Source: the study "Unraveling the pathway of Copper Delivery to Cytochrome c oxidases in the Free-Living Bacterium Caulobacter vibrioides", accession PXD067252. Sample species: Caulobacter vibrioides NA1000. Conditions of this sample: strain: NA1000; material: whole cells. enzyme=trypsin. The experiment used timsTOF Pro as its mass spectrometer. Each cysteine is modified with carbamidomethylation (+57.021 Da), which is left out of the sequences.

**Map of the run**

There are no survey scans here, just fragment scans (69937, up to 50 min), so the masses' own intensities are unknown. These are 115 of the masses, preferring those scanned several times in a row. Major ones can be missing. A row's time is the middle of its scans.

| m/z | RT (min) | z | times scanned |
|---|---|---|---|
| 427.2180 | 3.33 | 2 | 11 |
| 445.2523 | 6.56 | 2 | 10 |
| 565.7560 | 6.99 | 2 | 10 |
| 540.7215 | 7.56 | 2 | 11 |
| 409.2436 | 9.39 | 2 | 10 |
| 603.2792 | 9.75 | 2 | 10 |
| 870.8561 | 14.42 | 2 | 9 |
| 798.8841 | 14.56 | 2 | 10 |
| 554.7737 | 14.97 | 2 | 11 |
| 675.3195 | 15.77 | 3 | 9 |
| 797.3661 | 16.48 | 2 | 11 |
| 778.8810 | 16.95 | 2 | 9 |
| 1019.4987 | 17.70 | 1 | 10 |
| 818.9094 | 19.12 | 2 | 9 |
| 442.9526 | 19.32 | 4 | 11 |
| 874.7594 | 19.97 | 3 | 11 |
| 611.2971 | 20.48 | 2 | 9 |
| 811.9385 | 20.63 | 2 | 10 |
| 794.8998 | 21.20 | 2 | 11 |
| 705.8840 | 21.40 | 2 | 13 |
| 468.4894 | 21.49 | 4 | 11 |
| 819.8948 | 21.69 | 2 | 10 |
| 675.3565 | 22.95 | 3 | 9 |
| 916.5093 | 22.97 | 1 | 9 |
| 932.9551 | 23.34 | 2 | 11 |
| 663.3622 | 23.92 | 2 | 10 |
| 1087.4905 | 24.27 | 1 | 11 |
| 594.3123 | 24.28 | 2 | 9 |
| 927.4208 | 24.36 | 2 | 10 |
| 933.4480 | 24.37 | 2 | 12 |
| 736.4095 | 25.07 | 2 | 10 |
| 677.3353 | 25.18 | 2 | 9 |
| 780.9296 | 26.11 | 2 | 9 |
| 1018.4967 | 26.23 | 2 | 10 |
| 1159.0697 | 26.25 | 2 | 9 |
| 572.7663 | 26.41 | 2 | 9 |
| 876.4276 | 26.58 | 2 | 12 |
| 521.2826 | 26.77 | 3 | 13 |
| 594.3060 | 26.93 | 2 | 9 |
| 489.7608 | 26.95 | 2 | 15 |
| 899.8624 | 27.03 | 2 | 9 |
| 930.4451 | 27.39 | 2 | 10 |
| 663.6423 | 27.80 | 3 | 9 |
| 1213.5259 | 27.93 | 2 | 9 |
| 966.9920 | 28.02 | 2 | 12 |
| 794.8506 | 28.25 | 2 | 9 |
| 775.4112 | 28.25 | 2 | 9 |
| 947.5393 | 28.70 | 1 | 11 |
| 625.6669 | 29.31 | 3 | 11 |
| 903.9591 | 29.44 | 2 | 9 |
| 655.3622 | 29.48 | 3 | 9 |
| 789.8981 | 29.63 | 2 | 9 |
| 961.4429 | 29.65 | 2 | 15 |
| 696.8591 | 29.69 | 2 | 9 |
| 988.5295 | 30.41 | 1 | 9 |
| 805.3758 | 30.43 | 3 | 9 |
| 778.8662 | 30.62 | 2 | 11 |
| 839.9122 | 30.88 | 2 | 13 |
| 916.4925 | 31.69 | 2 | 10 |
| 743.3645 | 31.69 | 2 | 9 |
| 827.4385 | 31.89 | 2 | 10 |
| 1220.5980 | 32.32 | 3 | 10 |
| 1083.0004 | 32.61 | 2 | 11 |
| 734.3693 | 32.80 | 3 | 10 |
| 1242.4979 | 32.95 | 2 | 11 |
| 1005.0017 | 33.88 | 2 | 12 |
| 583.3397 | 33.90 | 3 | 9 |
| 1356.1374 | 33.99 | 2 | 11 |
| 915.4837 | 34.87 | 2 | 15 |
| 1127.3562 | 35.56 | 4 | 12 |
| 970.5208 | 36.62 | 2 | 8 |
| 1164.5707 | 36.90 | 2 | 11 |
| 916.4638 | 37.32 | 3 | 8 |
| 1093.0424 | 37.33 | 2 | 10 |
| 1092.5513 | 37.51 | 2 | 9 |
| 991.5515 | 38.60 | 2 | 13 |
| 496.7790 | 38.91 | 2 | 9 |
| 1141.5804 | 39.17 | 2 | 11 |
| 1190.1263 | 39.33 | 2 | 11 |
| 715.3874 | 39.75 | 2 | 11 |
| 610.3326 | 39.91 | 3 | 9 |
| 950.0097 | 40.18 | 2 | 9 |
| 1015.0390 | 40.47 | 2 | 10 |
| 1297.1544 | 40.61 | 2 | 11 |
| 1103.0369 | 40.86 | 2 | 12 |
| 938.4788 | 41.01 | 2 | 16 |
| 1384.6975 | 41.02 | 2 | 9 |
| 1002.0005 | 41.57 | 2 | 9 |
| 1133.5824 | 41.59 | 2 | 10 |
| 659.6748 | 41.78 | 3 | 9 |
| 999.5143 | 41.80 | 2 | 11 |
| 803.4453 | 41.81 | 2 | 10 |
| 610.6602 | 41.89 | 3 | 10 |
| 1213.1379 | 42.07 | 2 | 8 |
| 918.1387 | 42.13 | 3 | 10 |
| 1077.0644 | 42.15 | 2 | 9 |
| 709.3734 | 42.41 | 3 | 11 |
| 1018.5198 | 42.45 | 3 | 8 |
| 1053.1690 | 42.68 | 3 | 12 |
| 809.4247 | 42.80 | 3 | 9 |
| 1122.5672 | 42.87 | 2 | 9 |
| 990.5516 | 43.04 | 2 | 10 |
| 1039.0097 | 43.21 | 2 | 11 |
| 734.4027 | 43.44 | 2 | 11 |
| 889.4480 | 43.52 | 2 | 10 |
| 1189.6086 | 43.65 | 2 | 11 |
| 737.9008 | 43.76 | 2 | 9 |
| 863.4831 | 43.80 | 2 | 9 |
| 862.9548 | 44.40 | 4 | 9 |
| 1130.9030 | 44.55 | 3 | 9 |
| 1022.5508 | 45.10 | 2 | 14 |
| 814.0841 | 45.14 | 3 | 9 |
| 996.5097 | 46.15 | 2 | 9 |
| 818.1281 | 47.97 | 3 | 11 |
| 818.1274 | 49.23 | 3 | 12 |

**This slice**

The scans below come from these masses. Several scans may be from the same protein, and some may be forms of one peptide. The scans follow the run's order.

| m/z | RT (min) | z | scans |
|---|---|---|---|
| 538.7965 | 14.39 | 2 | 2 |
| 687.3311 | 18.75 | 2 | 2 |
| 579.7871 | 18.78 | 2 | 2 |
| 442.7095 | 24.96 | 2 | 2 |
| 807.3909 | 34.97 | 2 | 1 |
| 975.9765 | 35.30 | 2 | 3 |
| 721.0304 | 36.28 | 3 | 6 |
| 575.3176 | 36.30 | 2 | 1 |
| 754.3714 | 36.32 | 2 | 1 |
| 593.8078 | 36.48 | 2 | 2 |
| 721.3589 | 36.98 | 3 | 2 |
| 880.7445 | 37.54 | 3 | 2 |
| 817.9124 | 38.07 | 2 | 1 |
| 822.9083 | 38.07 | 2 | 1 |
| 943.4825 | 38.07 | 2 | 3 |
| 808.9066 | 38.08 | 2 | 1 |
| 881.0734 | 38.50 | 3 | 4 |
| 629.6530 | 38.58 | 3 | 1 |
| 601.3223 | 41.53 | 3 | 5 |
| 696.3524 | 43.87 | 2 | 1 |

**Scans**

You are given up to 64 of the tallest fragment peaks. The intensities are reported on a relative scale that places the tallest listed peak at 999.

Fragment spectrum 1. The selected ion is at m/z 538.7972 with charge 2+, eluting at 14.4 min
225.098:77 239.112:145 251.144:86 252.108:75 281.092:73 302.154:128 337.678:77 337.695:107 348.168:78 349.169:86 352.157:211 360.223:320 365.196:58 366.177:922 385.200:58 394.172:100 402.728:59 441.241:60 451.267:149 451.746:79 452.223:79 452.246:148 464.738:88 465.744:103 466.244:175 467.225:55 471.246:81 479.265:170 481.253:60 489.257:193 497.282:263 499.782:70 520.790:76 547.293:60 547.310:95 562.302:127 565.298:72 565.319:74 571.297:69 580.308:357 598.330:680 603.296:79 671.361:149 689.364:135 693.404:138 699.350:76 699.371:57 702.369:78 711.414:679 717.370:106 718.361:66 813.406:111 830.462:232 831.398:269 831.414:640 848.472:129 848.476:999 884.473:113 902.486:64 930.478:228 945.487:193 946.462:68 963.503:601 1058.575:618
Peak labels: 239.112 -> int(TH), 252.108 -> int(HN), 348.168 -> b3-H2O, 360.223 -> y3, 366.177 -> b3, 451.267 -> a4, 452.223 -> int(THNV), 465.744 -> b8++, 466.244 -> int(LTHN), 467.225 -> int(DHLT), 479.265 -> b4, 489.257 -> int(HLTH), 497.282 -> y4, 562.302 -> b5-H2O, 580.308 -> b5, 598.330 -> y5, 693.404 -> y6-H2O, 699.350 -> b6-H2O, 711.414 -> y6, 717.370 -> b6, 813.406 -> b7-H2O, 830.462 -> y7-H2O, 831.414 -> b7, 848.472 -> y7, 902.486 -> a8, 930.478 -> b8, 945.487 -> y8-H2O, 963.503 -> y8
Best match: LDHLTHNVK
How sure: 0.99

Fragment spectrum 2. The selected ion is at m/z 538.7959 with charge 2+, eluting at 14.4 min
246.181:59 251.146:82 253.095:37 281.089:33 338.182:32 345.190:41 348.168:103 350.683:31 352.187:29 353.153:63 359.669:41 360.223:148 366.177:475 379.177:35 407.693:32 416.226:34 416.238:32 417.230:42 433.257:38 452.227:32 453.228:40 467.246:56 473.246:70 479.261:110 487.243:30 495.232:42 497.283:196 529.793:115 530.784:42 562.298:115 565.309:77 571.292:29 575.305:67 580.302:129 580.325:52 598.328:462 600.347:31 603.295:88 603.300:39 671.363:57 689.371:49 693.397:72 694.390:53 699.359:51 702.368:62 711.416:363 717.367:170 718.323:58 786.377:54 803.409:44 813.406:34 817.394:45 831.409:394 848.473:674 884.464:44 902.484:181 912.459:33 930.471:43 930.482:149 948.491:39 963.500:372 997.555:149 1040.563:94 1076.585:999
The same precursor as scan 1 and at about the same time. The peaks in common include that scan's b7, b8, y3, y4, y5, y6, y7 and y8.
Peak labels: 246.181 -> y2, 253.095 -> int(DH), 338.182 -> a3, 348.168 -> b3-H2O, 360.223 -> y3, 366.177 -> b3, 407.693 -> b7-NH3++, 416.226 -> y7-NH3++, 452.227 -> int(THNV), 473.246 -> y8-H2O++, 479.261 -> b4, 497.283 -> y4, 529.793 -> prec-H2O++, 562.298 -> b5-H2O, 580.302 -> b5, 580.325 -> y5-H2O, 598.328 -> y5, 689.371 -> a6, 693.397 -> y6-H2O, 694.390 -> y6-NH3, 699.359 -> b6-H2O, 711.416 -> y6, 717.367 -> b6, 803.409 -> a7, 813.406 -> b7-H2O, 831.409 -> b7, 848.473 -> y7, 902.484 -> a8, 930.482 -> b8, 963.500 -> y8, 1076.585 -> prec
Best match: LDHLTHNVK
How sure: 0.99

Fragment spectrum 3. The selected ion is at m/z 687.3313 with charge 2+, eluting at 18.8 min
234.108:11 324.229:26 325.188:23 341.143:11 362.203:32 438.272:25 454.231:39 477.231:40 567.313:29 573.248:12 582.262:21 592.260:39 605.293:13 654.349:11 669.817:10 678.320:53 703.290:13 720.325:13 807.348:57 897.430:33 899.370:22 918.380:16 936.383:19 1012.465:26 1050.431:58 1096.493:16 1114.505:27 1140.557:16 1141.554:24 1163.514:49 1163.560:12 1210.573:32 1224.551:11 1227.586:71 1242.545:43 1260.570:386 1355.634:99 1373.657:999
Peak labels: 234.108 -> y2, 324.229 -> b3, 325.188 -> int(PLN), 362.203 -> y3, 438.272 -> b4, 454.231 -> int(PLNE), 477.231 -> y4, 567.313 -> b5, 573.248 -> y10-H2O++, 582.262 -> y10++, 592.260 -> y5, 605.293 -> b11-H2O++, 654.349 -> b6, 678.320 -> prec-H2O++, 703.290 -> y6-NH3, 720.325 -> y6, 807.348 -> y7, 897.430 -> b8, 918.380 -> y8-H2O, 936.383 -> y8, 1012.465 -> b9, 1050.431 -> y9, 1140.557 -> b10, 1163.514 -> y10, 1210.573 -> b11-NH3, 1227.586 -> b11, 1242.545 -> y11-H2O, 1260.570 -> y11, 1373.657 -> prec
Best match: IPLNESQDDKSQ
How sure: 0.99

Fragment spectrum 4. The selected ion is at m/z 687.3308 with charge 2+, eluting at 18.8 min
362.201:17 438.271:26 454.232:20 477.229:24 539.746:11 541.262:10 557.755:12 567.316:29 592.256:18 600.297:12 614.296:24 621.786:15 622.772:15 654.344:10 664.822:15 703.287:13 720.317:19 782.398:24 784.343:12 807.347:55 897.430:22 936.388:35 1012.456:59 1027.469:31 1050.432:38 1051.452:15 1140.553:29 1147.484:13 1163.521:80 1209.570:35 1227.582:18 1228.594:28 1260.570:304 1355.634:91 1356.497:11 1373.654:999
Same precursor as scan 3 and at about the same time. Shared peaks include scan 3's y4, y5, y6, y7, y8, y9, y10 and y11.
Peak labels: 362.201 -> y3, 438.271 -> b4, 454.232 -> int(PLNE), 477.229 -> y4, 541.262 -> int(PLNES), 567.316 -> b5, 592.256 -> y5, 614.296 -> b11++, 621.786 -> y11-H2O++, 654.344 -> b6, 703.287 -> y6-NH3, 720.317 -> y6, 782.398 -> b7, 807.347 -> y7, 897.430 -> b8, 936.388 -> y8, 1012.456 -> b9, 1050.432 -> y9, 1140.553 -> b10, 1163.521 -> y10, 1209.570 -> b11-H2O, 1227.582 -> b11, 1228.594 -> b11 isotope, 1260.570 -> y11, 1373.654 -> prec
Best match: IPLNESQDDKSQ
How sure: 0.99

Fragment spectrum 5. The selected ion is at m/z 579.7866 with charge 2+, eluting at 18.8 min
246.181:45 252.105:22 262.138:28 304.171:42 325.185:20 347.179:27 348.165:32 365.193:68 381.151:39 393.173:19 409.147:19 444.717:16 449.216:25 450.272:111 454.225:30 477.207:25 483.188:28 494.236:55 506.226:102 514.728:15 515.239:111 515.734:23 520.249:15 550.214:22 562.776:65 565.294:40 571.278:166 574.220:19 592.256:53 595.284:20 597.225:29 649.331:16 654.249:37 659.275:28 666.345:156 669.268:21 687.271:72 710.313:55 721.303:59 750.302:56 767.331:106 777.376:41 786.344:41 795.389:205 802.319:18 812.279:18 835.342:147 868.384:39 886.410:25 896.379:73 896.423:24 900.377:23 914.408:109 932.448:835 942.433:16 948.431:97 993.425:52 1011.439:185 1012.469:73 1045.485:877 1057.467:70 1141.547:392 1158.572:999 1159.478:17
Compared with scan 4, the neutral mass is about 215.09 Da lighter. The peaks in common include that scan's b9. Shifted by that mass: that scan's y4 to 262.138 (y2 here), y7 to 592.256 (y5 here), y8 to 721.303 (y6 here), y9 to 835.342 (y7 here), y10 to 948.431 (y8 here).
Peak labels: 262.138 -> y2, 514.728 -> y9-NH3++, 571.278 -> prec-NH3++, 592.256 -> y5, 721.303 -> y6, 835.342 -> y7, 948.431 -> y8, 1012.469 -> b9, 1045.485 -> y9, 1158.572 -> prec
Best match: IPLNESQDDK
How sure: 0.99
Probable second peptide in the scan: INHETDGFVK [z=2] - 246.181 -> y2, 365.193 -> b3, 450.272 -> y4, 494.236 -> b4, 595.284 -> b5, 666.345 -> y6, 710.313 -> b6, 767.331 -> b7, 795.389 -> y7, 914.408 -> b8, 932.448 -> y8

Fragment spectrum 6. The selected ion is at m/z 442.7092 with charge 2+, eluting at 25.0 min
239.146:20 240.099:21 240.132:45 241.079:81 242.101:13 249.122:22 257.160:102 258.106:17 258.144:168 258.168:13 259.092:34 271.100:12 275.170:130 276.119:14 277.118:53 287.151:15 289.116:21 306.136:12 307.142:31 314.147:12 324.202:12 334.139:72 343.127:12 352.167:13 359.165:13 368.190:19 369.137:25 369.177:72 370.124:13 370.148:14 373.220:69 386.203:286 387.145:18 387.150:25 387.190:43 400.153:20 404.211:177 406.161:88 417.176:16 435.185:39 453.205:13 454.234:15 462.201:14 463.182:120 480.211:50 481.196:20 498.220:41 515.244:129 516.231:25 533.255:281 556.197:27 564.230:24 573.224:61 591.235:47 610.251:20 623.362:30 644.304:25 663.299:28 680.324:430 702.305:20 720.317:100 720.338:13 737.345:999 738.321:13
Peak labels: 240.099 -> int(EQ-H2O), 249.122 -> int(FE-CO), 257.160 -> y2-H2O, 258.106 -> int(EQ), 258.144 -> y2-NH3, 259.092 -> int(EE), 275.170 -> y2, 277.118 -> int(FE), 334.139 -> int(GFE), 352.167 -> b3, 369.177 -> y6++, 386.203 -> y3-H2O, 387.150 -> int(EEQ), 387.190 -> y3-NH3, 404.211 -> y3, 406.161 -> int(FEE), 463.182 -> int(GFEE), 515.244 -> y4-H2O, 516.231 -> y4-NH3, 533.255 -> y4, 610.251 -> b5, 663.299 -> y5-NH3, 680.324 -> y5, 720.317 -> y6-NH3, 737.345 -> y6, 738.321 -> b6
Best match: FGFEEQK
How sure: 0.99

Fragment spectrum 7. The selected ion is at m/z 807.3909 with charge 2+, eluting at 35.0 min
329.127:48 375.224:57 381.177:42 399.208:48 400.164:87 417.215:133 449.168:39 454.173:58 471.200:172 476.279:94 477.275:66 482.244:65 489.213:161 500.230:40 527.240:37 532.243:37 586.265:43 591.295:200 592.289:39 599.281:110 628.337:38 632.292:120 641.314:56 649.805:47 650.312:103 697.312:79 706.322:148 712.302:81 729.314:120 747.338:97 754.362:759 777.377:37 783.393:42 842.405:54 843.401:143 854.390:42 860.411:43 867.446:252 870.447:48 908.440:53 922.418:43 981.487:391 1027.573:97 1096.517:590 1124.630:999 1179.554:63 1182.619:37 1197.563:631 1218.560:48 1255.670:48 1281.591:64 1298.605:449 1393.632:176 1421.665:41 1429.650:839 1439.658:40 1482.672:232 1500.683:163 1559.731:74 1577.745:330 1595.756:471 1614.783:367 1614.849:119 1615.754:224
Peak labels: 375.224 -> y3, 399.208 -> b4-H2O, 417.215 -> b4, 449.168 -> int(MTTD), 476.279 -> y4, 482.244 -> y8-H2O++, 591.295 -> y5, 599.281 -> y10++, 649.805 -> y11++, 706.322 -> y12-H2O++, 729.314 -> b7-H2O, 747.338 -> b7, 754.362 -> y6, 842.405 -> b8-H2O, 843.401 -> b8-NH3, 860.411 -> b8, 867.446 -> y7, 981.487 -> y8, 1096.517 -> y9, 1179.554 -> y10-H2O, 1197.563 -> y10, 1281.591 -> y11-NH3, 1298.605 -> y11, 1429.650 -> y12, 1482.672 -> y13-H2O, 1500.683 -> y13
Best match: LAMTTDNIYDTVEK
How sure: 0.99

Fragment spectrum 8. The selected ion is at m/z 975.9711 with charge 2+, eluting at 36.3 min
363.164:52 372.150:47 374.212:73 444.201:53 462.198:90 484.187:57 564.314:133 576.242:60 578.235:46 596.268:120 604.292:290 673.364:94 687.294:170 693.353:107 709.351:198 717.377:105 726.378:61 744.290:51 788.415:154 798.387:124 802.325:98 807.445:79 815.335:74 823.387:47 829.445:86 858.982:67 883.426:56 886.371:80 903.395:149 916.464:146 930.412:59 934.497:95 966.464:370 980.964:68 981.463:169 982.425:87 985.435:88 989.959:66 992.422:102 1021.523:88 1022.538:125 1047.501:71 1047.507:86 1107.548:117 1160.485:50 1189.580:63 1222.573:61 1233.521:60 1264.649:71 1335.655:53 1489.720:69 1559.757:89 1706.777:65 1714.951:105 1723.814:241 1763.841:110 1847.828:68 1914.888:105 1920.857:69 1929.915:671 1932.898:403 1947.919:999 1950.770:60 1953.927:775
Peak labels: 444.201 -> b4, 564.314 -> y4, 687.294 -> b6, 693.353 -> y5, 802.325 -> b7, 930.412 -> b8, 934.497 -> y7, 1021.523 -> y8, 1264.649 -> y10, 1489.720 -> y12-H2O, 1706.777 -> y14-NH3, 1723.814 -> y14
Best match: LNESQDDKSQIEEFIR
How sure: 0.99

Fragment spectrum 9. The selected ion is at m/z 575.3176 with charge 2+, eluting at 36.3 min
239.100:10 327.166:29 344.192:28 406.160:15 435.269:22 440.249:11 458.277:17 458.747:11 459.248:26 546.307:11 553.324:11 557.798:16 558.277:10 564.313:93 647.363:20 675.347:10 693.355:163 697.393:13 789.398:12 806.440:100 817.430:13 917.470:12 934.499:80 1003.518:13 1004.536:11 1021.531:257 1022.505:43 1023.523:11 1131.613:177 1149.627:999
Against scan 8, the neutral mass is about 801.31 Da lighter. The peaks in common include scan 8's y4, y5, y7 and y8.
Peak labels: 327.166 -> b3-NH3, 344.192 -> b3, 406.160 -> int(EEF), 435.269 -> y3, 440.249 -> b4-NH3, 458.747 -> y7-H2O++, 546.307 -> y4-H2O, 564.313 -> y4, 675.347 -> y5-H2O, 693.355 -> y5, 806.440 -> y6, 917.470 -> y7-NH3, 934.499 -> y7, 1003.518 -> y8-H2O, 1021.531 -> y8, 1149.627 -> prec
Best match: KSQIEEFIR
How sure: 0.99

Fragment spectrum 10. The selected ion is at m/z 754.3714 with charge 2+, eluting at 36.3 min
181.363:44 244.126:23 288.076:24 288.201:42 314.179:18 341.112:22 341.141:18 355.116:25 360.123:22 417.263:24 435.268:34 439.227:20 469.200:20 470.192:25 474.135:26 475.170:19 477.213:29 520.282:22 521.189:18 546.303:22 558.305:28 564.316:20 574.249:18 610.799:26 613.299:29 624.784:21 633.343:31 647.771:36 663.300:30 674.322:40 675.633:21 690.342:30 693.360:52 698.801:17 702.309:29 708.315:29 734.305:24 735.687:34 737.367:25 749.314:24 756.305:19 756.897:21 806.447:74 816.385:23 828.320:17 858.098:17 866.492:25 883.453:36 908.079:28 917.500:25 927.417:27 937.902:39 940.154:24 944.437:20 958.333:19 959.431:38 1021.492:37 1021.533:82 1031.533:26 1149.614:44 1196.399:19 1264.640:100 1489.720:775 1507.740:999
Compared with scan 9, this peptide measures about 358.11 Da heavier. Shared peaks include scan 9's y3, y4, y5, y6 and y8. Shifted by that mass: that scan's b3 to 702.309 (b6 here).
Peak labels: 288.201 -> y2, 341.112 -> b3-H2O, 417.263 -> y3-H2O, 435.268 -> y3, 469.200 -> b4-H2O, 470.192 -> b4-NH3, 546.303 -> y4-H2O, 564.316 -> y4, 574.249 -> b5, 690.342 -> y11++, 693.360 -> y5, 702.309 -> b6, 806.447 -> y6, 927.417 -> b8-NH3, 944.437 -> b8, 1021.533 -> y8, 1149.614 -> y9, 1264.640 -> y10, 1507.740 -> prec
Best match: QDDKSQIEEFIR
How sure: 0.99

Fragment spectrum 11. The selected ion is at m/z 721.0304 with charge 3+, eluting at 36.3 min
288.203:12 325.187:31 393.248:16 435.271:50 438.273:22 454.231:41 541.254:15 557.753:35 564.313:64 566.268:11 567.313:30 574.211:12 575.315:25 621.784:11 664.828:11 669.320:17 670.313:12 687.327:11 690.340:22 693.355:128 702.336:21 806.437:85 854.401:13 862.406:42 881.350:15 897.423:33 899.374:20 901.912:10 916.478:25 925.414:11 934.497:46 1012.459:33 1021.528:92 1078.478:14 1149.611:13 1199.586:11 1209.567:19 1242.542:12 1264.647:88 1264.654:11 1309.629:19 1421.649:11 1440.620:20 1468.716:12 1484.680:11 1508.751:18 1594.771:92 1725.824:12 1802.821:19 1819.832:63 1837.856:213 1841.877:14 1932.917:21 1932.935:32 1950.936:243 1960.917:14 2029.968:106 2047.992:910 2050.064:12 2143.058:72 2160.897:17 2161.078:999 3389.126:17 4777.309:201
Relative to scan 8, the neutral mass is about 210.14 Da heavier. Recurring here: scan 8's y4, y5, y7, y8 and y10. Shifted by that mass: scan 8's b6 to 897.423 (b8 here), b7 to 1012.459 (b9 here).
Peak labels: 288.203 -> y2, 325.187 -> int(PLN), 435.271 -> y3, 438.273 -> b4, 454.231 -> int(PLNE), 564.313 -> y4, 567.313 -> b5, 575.315 -> y9++, 669.320 -> b12-H2O++, 690.340 -> y11++, 693.355 -> y5, 806.437 -> y6, 862.406 -> y14++, 897.423 -> b8, 916.478 -> y7-H2O, 934.497 -> y7, 1012.459 -> b9, 1021.528 -> y8, 1149.611 -> y9, 1209.567 -> b11-H2O, 1264.654 -> y10, 1468.716 -> b13, 1594.771 -> y13, 1819.832 -> y15-H2O, 1837.856 -> y15, 1932.935 -> y16-H2O, 1950.936 -> y16, 2029.968 -> y17-H2O, 2047.992 -> y17, 2161.078 -> prec
Best match: IPLNESQDDKSQIEEFIR
How sure: 0.99

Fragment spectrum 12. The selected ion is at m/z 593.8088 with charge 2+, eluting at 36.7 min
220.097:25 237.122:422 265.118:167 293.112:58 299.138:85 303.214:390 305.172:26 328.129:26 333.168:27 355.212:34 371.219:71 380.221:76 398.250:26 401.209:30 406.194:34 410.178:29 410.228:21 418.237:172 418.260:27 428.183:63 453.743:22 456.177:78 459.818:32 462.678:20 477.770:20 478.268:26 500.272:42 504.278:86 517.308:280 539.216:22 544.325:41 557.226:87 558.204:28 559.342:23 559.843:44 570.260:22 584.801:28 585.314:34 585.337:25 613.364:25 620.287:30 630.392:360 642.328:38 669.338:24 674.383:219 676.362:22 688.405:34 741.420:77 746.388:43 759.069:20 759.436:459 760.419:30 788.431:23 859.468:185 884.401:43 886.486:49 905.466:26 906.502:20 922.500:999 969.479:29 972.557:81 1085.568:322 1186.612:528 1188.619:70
Peak labels: 237.122 -> a2, 265.118 -> b2, 293.112 -> int(YE), 303.214 -> y2, 371.219 -> y6-H2O++, 380.221 -> y6++, 401.209 -> y3-NH3, 406.194 -> int(YEL), 410.178 -> b3-H2O, 418.237 -> y3, 428.183 -> b3, 456.177 -> int(YYE), 517.308 -> y4, 539.216 -> b4-H2O, 557.226 -> b4, 584.801 -> prec-H2O++, 613.364 -> y5-NH3, 630.392 -> y5, 741.420 -> y6-H2O, 759.436 -> y6, 884.401 -> b7, 905.466 -> y7-NH3, 922.500 -> y7, 1085.568 -> y8, 1186.612 -> prec
Best match: TYYELVDKR
How sure: 0.99

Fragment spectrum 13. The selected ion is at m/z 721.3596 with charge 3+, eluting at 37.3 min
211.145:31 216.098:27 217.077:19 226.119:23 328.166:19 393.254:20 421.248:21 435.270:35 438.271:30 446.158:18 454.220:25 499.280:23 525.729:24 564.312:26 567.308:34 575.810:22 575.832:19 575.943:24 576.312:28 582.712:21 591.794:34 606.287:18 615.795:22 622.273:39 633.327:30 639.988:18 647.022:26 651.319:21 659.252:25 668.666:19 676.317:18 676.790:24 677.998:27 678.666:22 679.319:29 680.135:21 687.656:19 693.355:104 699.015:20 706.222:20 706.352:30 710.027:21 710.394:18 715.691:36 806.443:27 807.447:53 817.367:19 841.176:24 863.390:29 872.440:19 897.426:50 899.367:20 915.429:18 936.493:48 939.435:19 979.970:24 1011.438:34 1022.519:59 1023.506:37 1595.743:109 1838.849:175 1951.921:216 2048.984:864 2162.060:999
Against scan 11, the neutral mass is about 0.99 Da heavier. Shared peaks include scan 11's b4, b5, b8, y3, y4, y5 and y6. Moved by the same mass, divided by the ion's charge: that scan's y8 to 1022.519, y9++ to 575.810, y13 to 1595.743, y15 to 1838.849, y16 to 1951.921.
Peak labels: 211.145 -> b2, 216.098 -> int(SQ), 421.248 -> b4-NH3, 435.270 -> y3, 438.271 -> b4, 564.312 -> y4, 567.308 -> b5, 575.810 -> y9++, 576.312 -> y9++ isotope, 633.327 -> y10++, 676.317 -> y5-NH3, 693.355 -> y5, 715.691 -> prec-NH3+++, 806.443 -> y6, 897.426 -> b8, 1022.519 -> y8, 1595.743 -> y13, 1838.849 -> y15, 1951.921 -> y16, 2048.984 -> y17, 2162.060 -> prec
Best match: IPLNESQDDKSQ[Deamidated]IEEFIR
How sure: 0.95

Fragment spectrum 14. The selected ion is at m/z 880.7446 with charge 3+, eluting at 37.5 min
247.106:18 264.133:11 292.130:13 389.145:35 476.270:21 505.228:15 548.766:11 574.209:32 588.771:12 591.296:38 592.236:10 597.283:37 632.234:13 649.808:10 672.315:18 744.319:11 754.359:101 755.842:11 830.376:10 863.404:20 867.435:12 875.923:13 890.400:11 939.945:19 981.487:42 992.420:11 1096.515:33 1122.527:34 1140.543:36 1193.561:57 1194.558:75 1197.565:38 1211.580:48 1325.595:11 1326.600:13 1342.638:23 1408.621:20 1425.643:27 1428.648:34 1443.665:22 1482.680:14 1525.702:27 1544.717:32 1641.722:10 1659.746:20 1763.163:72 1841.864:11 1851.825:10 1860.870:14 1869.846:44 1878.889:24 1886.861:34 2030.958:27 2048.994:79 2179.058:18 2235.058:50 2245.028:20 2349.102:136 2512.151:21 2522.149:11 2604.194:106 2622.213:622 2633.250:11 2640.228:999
Relative to scan 7, the neutral mass is about 1026.44 Da heavier. The peaks in common include that scan's y4, y5, y6, y7, y8, y9, y10 and y11++. Shifted by that mass: scan 7's b4 to 1443.665 (b13 here), b8 to 1886.861 (b17 here).
Peak labels: 264.133 -> a2, 292.130 -> b2, 389.145 -> b3-NH3, 476.270 -> y4, 505.228 -> b9-H2O++, 548.766 -> y9++, 591.296 -> y5, 592.236 -> b5, 597.283 -> b11-H2O++, 632.234 -> b6-NH3, 649.808 -> y11++, 754.359 -> y6, 830.376 -> b15++, 867.435 -> y7, 875.923 -> y15++, 890.400 -> b8, 939.945 -> y16++, 981.487 -> y8, 1096.515 -> y9, 1122.527 -> b10-H2O, 1140.543 -> b10, 1193.561 -> b11-H2O, 1194.558 -> b11-NH3, 1197.565 -> y10, 1211.580 -> b11, 1325.595 -> b12-NH3, 1326.600 -> b12-NH3 isotope, 1425.643 -> b13-H2O, 1443.665 -> b13, 1482.680 -> y13-H2O, 1544.717 -> b14, 1641.722 -> b15-H2O, 1659.746 -> b15, 1860.870 -> y16-H2O, 1869.846 -> b17-NH3, 1878.889 -> y16, 1886.861 -> b17, 2048.994 -> y18, 2235.058 -> y20, 2349.102 -> y21, 2512.151 -> y22, 2640.228 -> prec
Best match: QYNGEGIQHLAMTTDNIYDTVEK
How sure: 0.99

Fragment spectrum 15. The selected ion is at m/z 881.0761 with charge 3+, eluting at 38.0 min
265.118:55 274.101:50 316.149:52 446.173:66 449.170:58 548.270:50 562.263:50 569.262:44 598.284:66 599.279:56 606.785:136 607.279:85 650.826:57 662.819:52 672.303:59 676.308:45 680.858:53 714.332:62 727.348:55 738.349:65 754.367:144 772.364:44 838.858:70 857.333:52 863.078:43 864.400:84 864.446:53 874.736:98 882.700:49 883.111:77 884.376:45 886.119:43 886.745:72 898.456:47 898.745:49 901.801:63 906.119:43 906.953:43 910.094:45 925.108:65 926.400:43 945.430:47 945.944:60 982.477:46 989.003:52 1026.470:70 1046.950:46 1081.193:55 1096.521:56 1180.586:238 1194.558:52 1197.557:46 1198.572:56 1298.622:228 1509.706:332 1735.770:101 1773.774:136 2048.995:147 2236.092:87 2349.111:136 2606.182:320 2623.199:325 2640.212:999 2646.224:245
Compared with scan 14, the neutral mass is about 0.99 Da heavier. Shared peaks include that scan's y6, y9, y10, y18 and y21.
Peak labels: 265.118 -> a2, 316.149 -> int(DTV), 446.173 -> b4-H2O, 449.170 -> int(MTTD), 562.263 -> b10-H2O++, 598.284 -> b11-NH3++, 599.279 -> y10++, 606.785 -> b11++, 672.303 -> b12++, 754.367 -> y6, 1096.521 -> y9, 1194.558 -> b11-H2O, 1197.557 -> y10, 1298.622 -> y11, 2048.995 -> y18, 2349.111 -> y21
Best match: Q[Deamidated]YNGEGIQHLAMTTDNIYDTVEK
How sure: 0.60
Could also be: QYN[Deamidated]GEGIQHLAMTTDNIYDTVEK (prob. 0.25)
Localization is not certain.

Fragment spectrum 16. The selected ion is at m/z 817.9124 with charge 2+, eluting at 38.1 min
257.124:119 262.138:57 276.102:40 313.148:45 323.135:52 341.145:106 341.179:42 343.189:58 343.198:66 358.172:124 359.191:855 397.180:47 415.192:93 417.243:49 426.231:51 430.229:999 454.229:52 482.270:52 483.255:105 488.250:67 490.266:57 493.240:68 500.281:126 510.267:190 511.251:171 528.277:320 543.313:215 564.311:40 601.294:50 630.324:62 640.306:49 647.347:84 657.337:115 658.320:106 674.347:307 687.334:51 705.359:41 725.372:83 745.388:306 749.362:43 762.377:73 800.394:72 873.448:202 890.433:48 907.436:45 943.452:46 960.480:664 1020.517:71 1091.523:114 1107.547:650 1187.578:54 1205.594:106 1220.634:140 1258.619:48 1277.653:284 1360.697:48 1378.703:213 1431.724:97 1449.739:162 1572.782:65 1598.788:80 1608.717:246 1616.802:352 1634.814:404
Peak labels: 257.124 -> b3, 262.138 -> y2, 341.145 -> b4-NH3, 341.179 -> y3-H2O, 343.198 -> int(ATGL), 358.172 -> b4, 359.191 -> y3, 397.180 -> b5-H2O, 415.192 -> b5, 430.229 -> y4, 500.281 -> a6, 510.267 -> b6-H2O, 511.251 -> b6-NH3, 528.277 -> b6, 543.313 -> y5, 630.324 -> y12-H2O++, 657.337 -> b7-H2O, 658.320 -> b7-NH3, 674.347 -> y6, 725.372 -> y14++, 745.388 -> y7, 762.377 -> b8, 873.448 -> y8, 890.433 -> b9, 943.452 -> b10-H2O, 960.480 -> y9, 1107.547 -> y10, 1187.578 -> b12-H2O, 1205.594 -> b12, 1220.634 -> y11, 1258.619 -> b13-H2O, 1277.653 -> y12, 1360.697 -> y13-H2O, 1378.703 -> y13, 1431.724 -> y14-H2O, 1449.739 -> y14, 1634.814 -> prec
Best match: GQATGLFSQAMIAPDK
How sure: 0.99

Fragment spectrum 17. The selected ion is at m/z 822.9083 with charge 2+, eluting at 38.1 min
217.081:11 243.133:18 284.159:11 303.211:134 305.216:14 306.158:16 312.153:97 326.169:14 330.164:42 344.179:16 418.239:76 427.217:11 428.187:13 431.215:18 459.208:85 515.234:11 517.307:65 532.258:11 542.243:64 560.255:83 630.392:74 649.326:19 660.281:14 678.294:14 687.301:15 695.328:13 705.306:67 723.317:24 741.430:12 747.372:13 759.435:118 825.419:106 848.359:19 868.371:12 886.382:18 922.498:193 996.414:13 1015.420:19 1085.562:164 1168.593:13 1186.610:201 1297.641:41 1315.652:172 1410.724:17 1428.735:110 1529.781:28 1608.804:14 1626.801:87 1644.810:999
Against scan 12, this peptide measures about 458.20 Da heavier. Shared peaks include that scan's y2, y3, y4, y5, y6, y7 and y8. Moved by the same mass: that scan's b2 to 723.317 (b6 here), b3 to 886.382 (b7 here), b4 to 1015.420 (b8 here).
Peak labels: 217.081 -> b2, 243.133 -> int(IE), 303.211 -> y2, 312.153 -> b3-H2O, 326.169 -> int(TIE-H2O), 330.164 -> b3, 344.179 -> int(TIE), 418.239 -> y3, 431.215 -> a4, 459.208 -> b4, 517.307 -> y4, 532.258 -> a5, 542.243 -> b5-H2O, 560.255 -> b5, 630.392 -> y5, 649.326 -> y10-H2O++, 705.306 -> b6-H2O, 723.317 -> b6, 741.430 -> y6-H2O, 759.435 -> y6, 868.371 -> b7-H2O, 886.382 -> b7, 922.498 -> y7, 1015.420 -> b8, 1085.562 -> y8, 1168.593 -> y9-H2O, 1186.610 -> y9, 1297.641 -> y10-H2O, 1315.652 -> y10, 1410.724 -> y11-H2O, 1428.735 -> y11, 1529.781 -> y12, 1644.810 -> prec
Best match: DTIETYYELVDKR
How sure: 0.99

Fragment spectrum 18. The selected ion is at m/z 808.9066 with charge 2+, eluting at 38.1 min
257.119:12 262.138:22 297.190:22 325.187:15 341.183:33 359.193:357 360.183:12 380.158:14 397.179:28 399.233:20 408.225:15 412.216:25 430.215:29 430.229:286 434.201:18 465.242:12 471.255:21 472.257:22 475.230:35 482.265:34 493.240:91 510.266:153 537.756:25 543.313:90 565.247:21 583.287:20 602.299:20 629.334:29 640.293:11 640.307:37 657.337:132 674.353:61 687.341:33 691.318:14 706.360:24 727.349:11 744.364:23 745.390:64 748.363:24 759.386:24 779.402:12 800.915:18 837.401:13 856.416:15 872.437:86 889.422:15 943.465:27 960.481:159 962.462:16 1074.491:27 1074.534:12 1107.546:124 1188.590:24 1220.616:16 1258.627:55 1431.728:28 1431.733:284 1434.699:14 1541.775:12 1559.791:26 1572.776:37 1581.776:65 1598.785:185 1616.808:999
Against scan 16, this peptide measures about 18.01 Da lighter. Shared peaks include that scan's y3, y4, y5, y6, y7, y9, y10 and y11. Shifted by that mass: scan 16's b5 to 397.179, b6 to 510.266, b8 to 744.364, b9 to 872.437, y14 to 1431.728.
Peak labels: 262.138 -> y2, 325.187 -> int(AT[Dehydrated]GL), 341.183 -> y3-H2O, 359.193 -> y3, 380.158 -> b5-NH3, 397.179 -> b5, 412.216 -> y4-H2O, 430.229 -> y4, 434.201 -> int(FSQA), 493.240 -> b6-NH3, 510.266 -> b6, 543.313 -> y5, 602.299 -> y11-NH3++, 640.307 -> b7-NH3, 657.337 -> b7, 674.353 -> y6, 727.349 -> b8-NH3, 744.364 -> b8, 745.390 -> y7, 856.416 -> y8-NH3, 872.437 -> b9, 943.465 -> b10, 960.481 -> y9, 1074.491 -> b11, 1107.546 -> y10, 1220.616 -> y11, 1258.627 -> b13, 1431.728 -> y14, 1541.775 -> y15-H2O, 1559.791 -> y15, 1616.808 -> prec
Best match: GQAT[Dehydrated]GLFSQAMIAPDK
How sure: 0.85

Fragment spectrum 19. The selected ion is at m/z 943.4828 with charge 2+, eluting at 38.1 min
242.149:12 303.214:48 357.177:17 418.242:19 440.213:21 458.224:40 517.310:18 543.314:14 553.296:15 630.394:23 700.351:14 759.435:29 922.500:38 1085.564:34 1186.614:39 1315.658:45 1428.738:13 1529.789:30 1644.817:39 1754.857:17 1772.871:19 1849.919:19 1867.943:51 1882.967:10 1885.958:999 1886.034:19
Compared with scan 17, this peptide measures about 241.15 Da heavier. Shared peaks include scan 17's y5, y6, y7, y8, y9, y10, y11 and y12. Moved by the same mass: scan 17's b2 to 458.224 (b4 here), b4 to 700.351 (b6 here).
Peak labels: 242.149 -> b2, 303.214 -> y2, 357.177 -> b3, 418.242 -> y3, 440.213 -> b4-H2O, 458.224 -> b4, 517.310 -> y4, 553.296 -> b5-H2O, 630.394 -> y5, 700.351 -> b6, 759.435 -> y6, 922.500 -> y7, 1085.564 -> y8, 1186.614 -> y9, 1315.658 -> y10, 1428.738 -> y11, 1529.789 -> y12, 1644.817 -> y13, 1754.857 -> y14-H2O, 1772.871 -> y14, 1885.958 -> prec
Best match: LQDTIETYYELVDKR
How sure: 0.99

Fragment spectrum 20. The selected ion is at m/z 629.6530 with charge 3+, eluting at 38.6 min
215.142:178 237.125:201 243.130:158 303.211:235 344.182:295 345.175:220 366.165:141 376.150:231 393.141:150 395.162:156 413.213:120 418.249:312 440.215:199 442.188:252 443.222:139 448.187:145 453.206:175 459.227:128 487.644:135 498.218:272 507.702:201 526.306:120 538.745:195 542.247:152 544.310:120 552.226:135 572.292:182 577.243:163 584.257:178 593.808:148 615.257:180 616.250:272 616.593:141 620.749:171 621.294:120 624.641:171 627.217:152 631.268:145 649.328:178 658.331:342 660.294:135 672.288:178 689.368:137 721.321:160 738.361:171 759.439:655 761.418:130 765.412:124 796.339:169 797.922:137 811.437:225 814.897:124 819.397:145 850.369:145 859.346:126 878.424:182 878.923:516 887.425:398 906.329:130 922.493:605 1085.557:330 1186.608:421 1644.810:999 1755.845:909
Compared with scan 19, this peptide measures about 0.99 Da heavier. Shared peaks include that scan's y2, y3, y6, y7, y8, y9 and y13. Shifted by that mass: scan 19's b2 to 243.130.
Peak labels: 215.142 -> a2, 243.130 -> b2, 303.211 -> y2, 344.182 -> int(TIE), 418.249 -> y3, 442.188 -> b4-NH3, 572.292 -> b5, 593.808 -> y9++, 649.328 -> y10-H2O++, 658.331 -> y10++, 759.439 -> y6, 878.424 -> y14-H2O++, 878.923 -> y14-NH3++, 887.425 -> y14++, 922.493 -> y7, 1085.557 -> y8, 1186.608 -> y9, 1644.810 -> y13, 1755.845 -> y14-H2O
Best match: LQ[Deamidated]DTIETYYELVDKR
How sure: 0.90
Could also be: LQDTIETYYELVDKR selected as M+1 (prob. 0.05)
The 1 Da shift has two readings: isotope or deamidation.

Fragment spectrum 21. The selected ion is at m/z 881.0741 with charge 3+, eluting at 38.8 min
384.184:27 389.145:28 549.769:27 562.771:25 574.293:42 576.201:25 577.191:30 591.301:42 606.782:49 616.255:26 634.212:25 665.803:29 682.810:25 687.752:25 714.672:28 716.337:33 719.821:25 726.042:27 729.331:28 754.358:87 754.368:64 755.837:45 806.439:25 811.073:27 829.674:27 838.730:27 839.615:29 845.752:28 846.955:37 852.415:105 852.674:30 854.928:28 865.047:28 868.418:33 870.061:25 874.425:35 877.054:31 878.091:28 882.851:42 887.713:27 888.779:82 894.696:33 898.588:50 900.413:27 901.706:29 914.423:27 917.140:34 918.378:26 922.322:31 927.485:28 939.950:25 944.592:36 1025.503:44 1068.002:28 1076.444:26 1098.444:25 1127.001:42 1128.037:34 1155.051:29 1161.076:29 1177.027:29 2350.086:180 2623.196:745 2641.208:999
Relative to scan 14, the neutral mass is about 0.99 Da heavier. Recurring here: scan 14's y5, y6 and y16++. Moved by the same mass: that scan's y21 to 2350.086.
Peak labels: 389.145 -> b3-H2O, 576.201 -> b5-NH3, 591.301 -> y5, 606.782 -> b11++, 754.358 -> y6, 939.950 -> y16++, 2350.086 -> y21, 2641.208 -> prec
Best match: QYN[Deamidated]GEGIQHLAMTTDNIYDTVEK
How sure: 0.55

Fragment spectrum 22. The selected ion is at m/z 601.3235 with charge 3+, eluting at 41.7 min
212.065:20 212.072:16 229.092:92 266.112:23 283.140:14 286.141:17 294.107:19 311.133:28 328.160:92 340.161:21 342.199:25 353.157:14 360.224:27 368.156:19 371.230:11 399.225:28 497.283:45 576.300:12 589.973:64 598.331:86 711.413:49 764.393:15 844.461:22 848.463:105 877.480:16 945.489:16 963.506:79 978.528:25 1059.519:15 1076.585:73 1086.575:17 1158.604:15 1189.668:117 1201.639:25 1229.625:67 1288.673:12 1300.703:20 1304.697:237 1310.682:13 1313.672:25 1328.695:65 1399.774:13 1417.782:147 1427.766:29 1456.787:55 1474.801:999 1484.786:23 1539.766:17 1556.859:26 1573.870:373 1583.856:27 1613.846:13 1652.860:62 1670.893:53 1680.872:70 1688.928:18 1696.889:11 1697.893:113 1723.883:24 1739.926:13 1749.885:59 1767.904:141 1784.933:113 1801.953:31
Compared with scan 1, the neutral mass is about 725.37 Da heavier. Recurring here: scan 1's y3, y4, y5, y6 and y8. Moved by the same mass: scan 1's y7 to 1573.870 (y14 here).
Peak labels: 212.065 -> b2-NH3, 229.092 -> b2, 286.141 -> int(GLD), 311.133 -> b3-NH3, 328.160 -> b3, 353.157 -> int(THN), 360.224 -> y3, 368.156 -> b4-NH3, 399.225 -> int(GLDL), 497.283 -> y4, 598.331 -> y5, 711.413 -> y6, 844.461 -> y15++, 945.489 -> y8-H2O, 963.506 -> y8, 1076.585 -> y9, 1189.668 -> y10, 1304.697 -> y11, 1399.774 -> y12-H2O, 1417.782 -> y12, 1456.787 -> y13-H2O, 1474.801 -> y13, 1539.766 -> b14-NH3, 1573.870 -> y14, 1670.893 -> y15-NH3, 1801.953 -> prec
Best match: NNVGLDLLDHLTHNVK
How sure: 0.99

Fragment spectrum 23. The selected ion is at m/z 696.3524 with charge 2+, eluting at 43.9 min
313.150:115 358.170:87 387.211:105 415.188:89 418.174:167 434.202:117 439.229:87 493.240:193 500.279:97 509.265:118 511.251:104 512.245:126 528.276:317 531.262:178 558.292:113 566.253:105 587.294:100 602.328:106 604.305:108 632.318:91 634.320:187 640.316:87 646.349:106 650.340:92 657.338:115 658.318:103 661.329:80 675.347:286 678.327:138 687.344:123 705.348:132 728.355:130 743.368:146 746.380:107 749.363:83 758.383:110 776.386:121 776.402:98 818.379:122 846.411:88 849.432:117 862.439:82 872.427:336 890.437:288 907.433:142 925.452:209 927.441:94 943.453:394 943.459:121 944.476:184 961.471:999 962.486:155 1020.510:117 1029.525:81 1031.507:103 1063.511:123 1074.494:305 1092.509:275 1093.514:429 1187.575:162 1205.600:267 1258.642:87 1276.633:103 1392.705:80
Relative to scan 16, this peptide measures about 243.12 Da lighter. The peaks in common include that scan's b4, b5, b6, b9 and b12.
Peak labels: 358.170 -> b4, 415.188 -> b5, 418.174 -> int(SQAM), 434.202 -> int(FSQA), 500.279 -> a6, 511.251 -> b6-NH3, 528.276 -> b6, 657.338 -> b7-H2O, 658.318 -> b7-NH3, 675.347 -> b7, 687.344 -> prec-H2O++, 846.411 -> y8-H2O, 862.439 -> a9, 872.427 -> b9-H2O, 890.437 -> b9, 943.459 -> b10-H2O, 961.471 -> b10, 1074.494 -> b11-H2O, 1092.509 -> b11, 1187.575 -> b12-H2O, 1205.600 -> b12, 1258.642 -> b13-H2O, 1276.633 -> b13
Best match: GQATGLFSQAMIAP
How sure: 0.98

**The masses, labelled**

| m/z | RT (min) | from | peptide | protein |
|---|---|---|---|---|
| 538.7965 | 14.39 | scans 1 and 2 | LDHLTHNVK | 4-hydroxyphenylpyruvate dioxygenase (A0A0H3CB33) |
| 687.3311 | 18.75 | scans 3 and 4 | IPLNESQDDKSQ | 4-hydroxyphenylpyruvate dioxygenase (A0A0H3CB33) |
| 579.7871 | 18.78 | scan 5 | IPLNESQDDK | 4-hydroxyphenylpyruvate dioxygenase (A0A0H3CB33) |
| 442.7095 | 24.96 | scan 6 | FGFEEQK | 4-hydroxyphenylpyruvate dioxygenase (A0A0H3CB33) |
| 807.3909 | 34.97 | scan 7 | LAMTTDNIYDTVEK | 4-hydroxyphenylpyruvate dioxygenase (A0A0H3CB33) |
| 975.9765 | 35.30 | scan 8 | LNESQDDKSQIEEFIR | 4-hydroxyphenylpyruvate dioxygenase (A0A0H3CB33) |
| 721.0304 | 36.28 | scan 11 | IPLNESQDDKSQIEEFIR | 4-hydroxyphenylpyruvate dioxygenase (A0A0H3CB33) |
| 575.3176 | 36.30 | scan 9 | KSQIEEFIR | 4-hydroxyphenylpyruvate dioxygenase (A0A0H3CB33) |
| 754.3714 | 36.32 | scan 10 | QDDKSQIEEFIR | 4-hydroxyphenylpyruvate dioxygenase (A0A0H3CB33) |
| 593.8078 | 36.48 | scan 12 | TYYELVDKR | 4-hydroxyphenylpyruvate dioxygenase (A0A0H3CB33) |
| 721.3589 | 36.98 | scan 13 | IPLNESQDDKSQ[Deamidated]IEEFIR | 4-hydroxyphenylpyruvate dioxygenase (A0A0H3CB33) |
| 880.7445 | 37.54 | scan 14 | QYNGEGIQHLAMTTDNIYDTVEK | 4-hydroxyphenylpyruvate dioxygenase (A0A0H3CB33) |
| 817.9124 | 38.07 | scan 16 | GQATGLFSQAMIAPDK | 4-hydroxyphenylpyruvate dioxygenase (A0A0H3CB33) |
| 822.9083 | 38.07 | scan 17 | DTIETYYELVDKR | 4-hydroxyphenylpyruvate dioxygenase (A0A0H3CB33) |
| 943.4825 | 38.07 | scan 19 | LQDTIETYYELVDKR | 4-hydroxyphenylpyruvate dioxygenase (A0A0H3CB33) |
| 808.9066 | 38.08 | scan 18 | GQAT[Dehydrated]GLFSQAMIAPDK | 4-hydroxyphenylpyruvate dioxygenase (A0A0H3CB33) |
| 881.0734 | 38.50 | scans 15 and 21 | Q[Deamidated]YNGEGIQHLAMTTDNIYDTVEK (site uncertain) | 4-hydroxyphenylpyruvate dioxygenase (A0A0H3CB33) |
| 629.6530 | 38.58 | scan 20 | LQ[Deamidated]DTIETYYELVDKR | 4-hydroxyphenylpyruvate dioxygenase (A0A0H3CB33) |
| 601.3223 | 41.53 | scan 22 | NNVGLDLLDHLTHNVK | 4-hydroxyphenylpyruvate dioxygenase (A0A0H3CB33) |
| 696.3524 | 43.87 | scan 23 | GQATGLFSQAMIAP | 4-hydroxyphenylpyruvate dioxygenase (A0A0H3CB33) |

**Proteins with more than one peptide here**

- Scans 1, 2, 3, 4, 5, 6, 7, 8, 9, 10, 11, 12, 13, 14, 15, 16, 17, 18, 19, 20, 22 and 23: 16 peptides of 4-hydroxyphenylpyruvate dioxygenase (CCNA_02616, A0A0H3CB33). These scans cover residues 155-170, 185-191, 197-212, 216-256 and 264-278 of its 357 residues. Scan 21 may belong here too.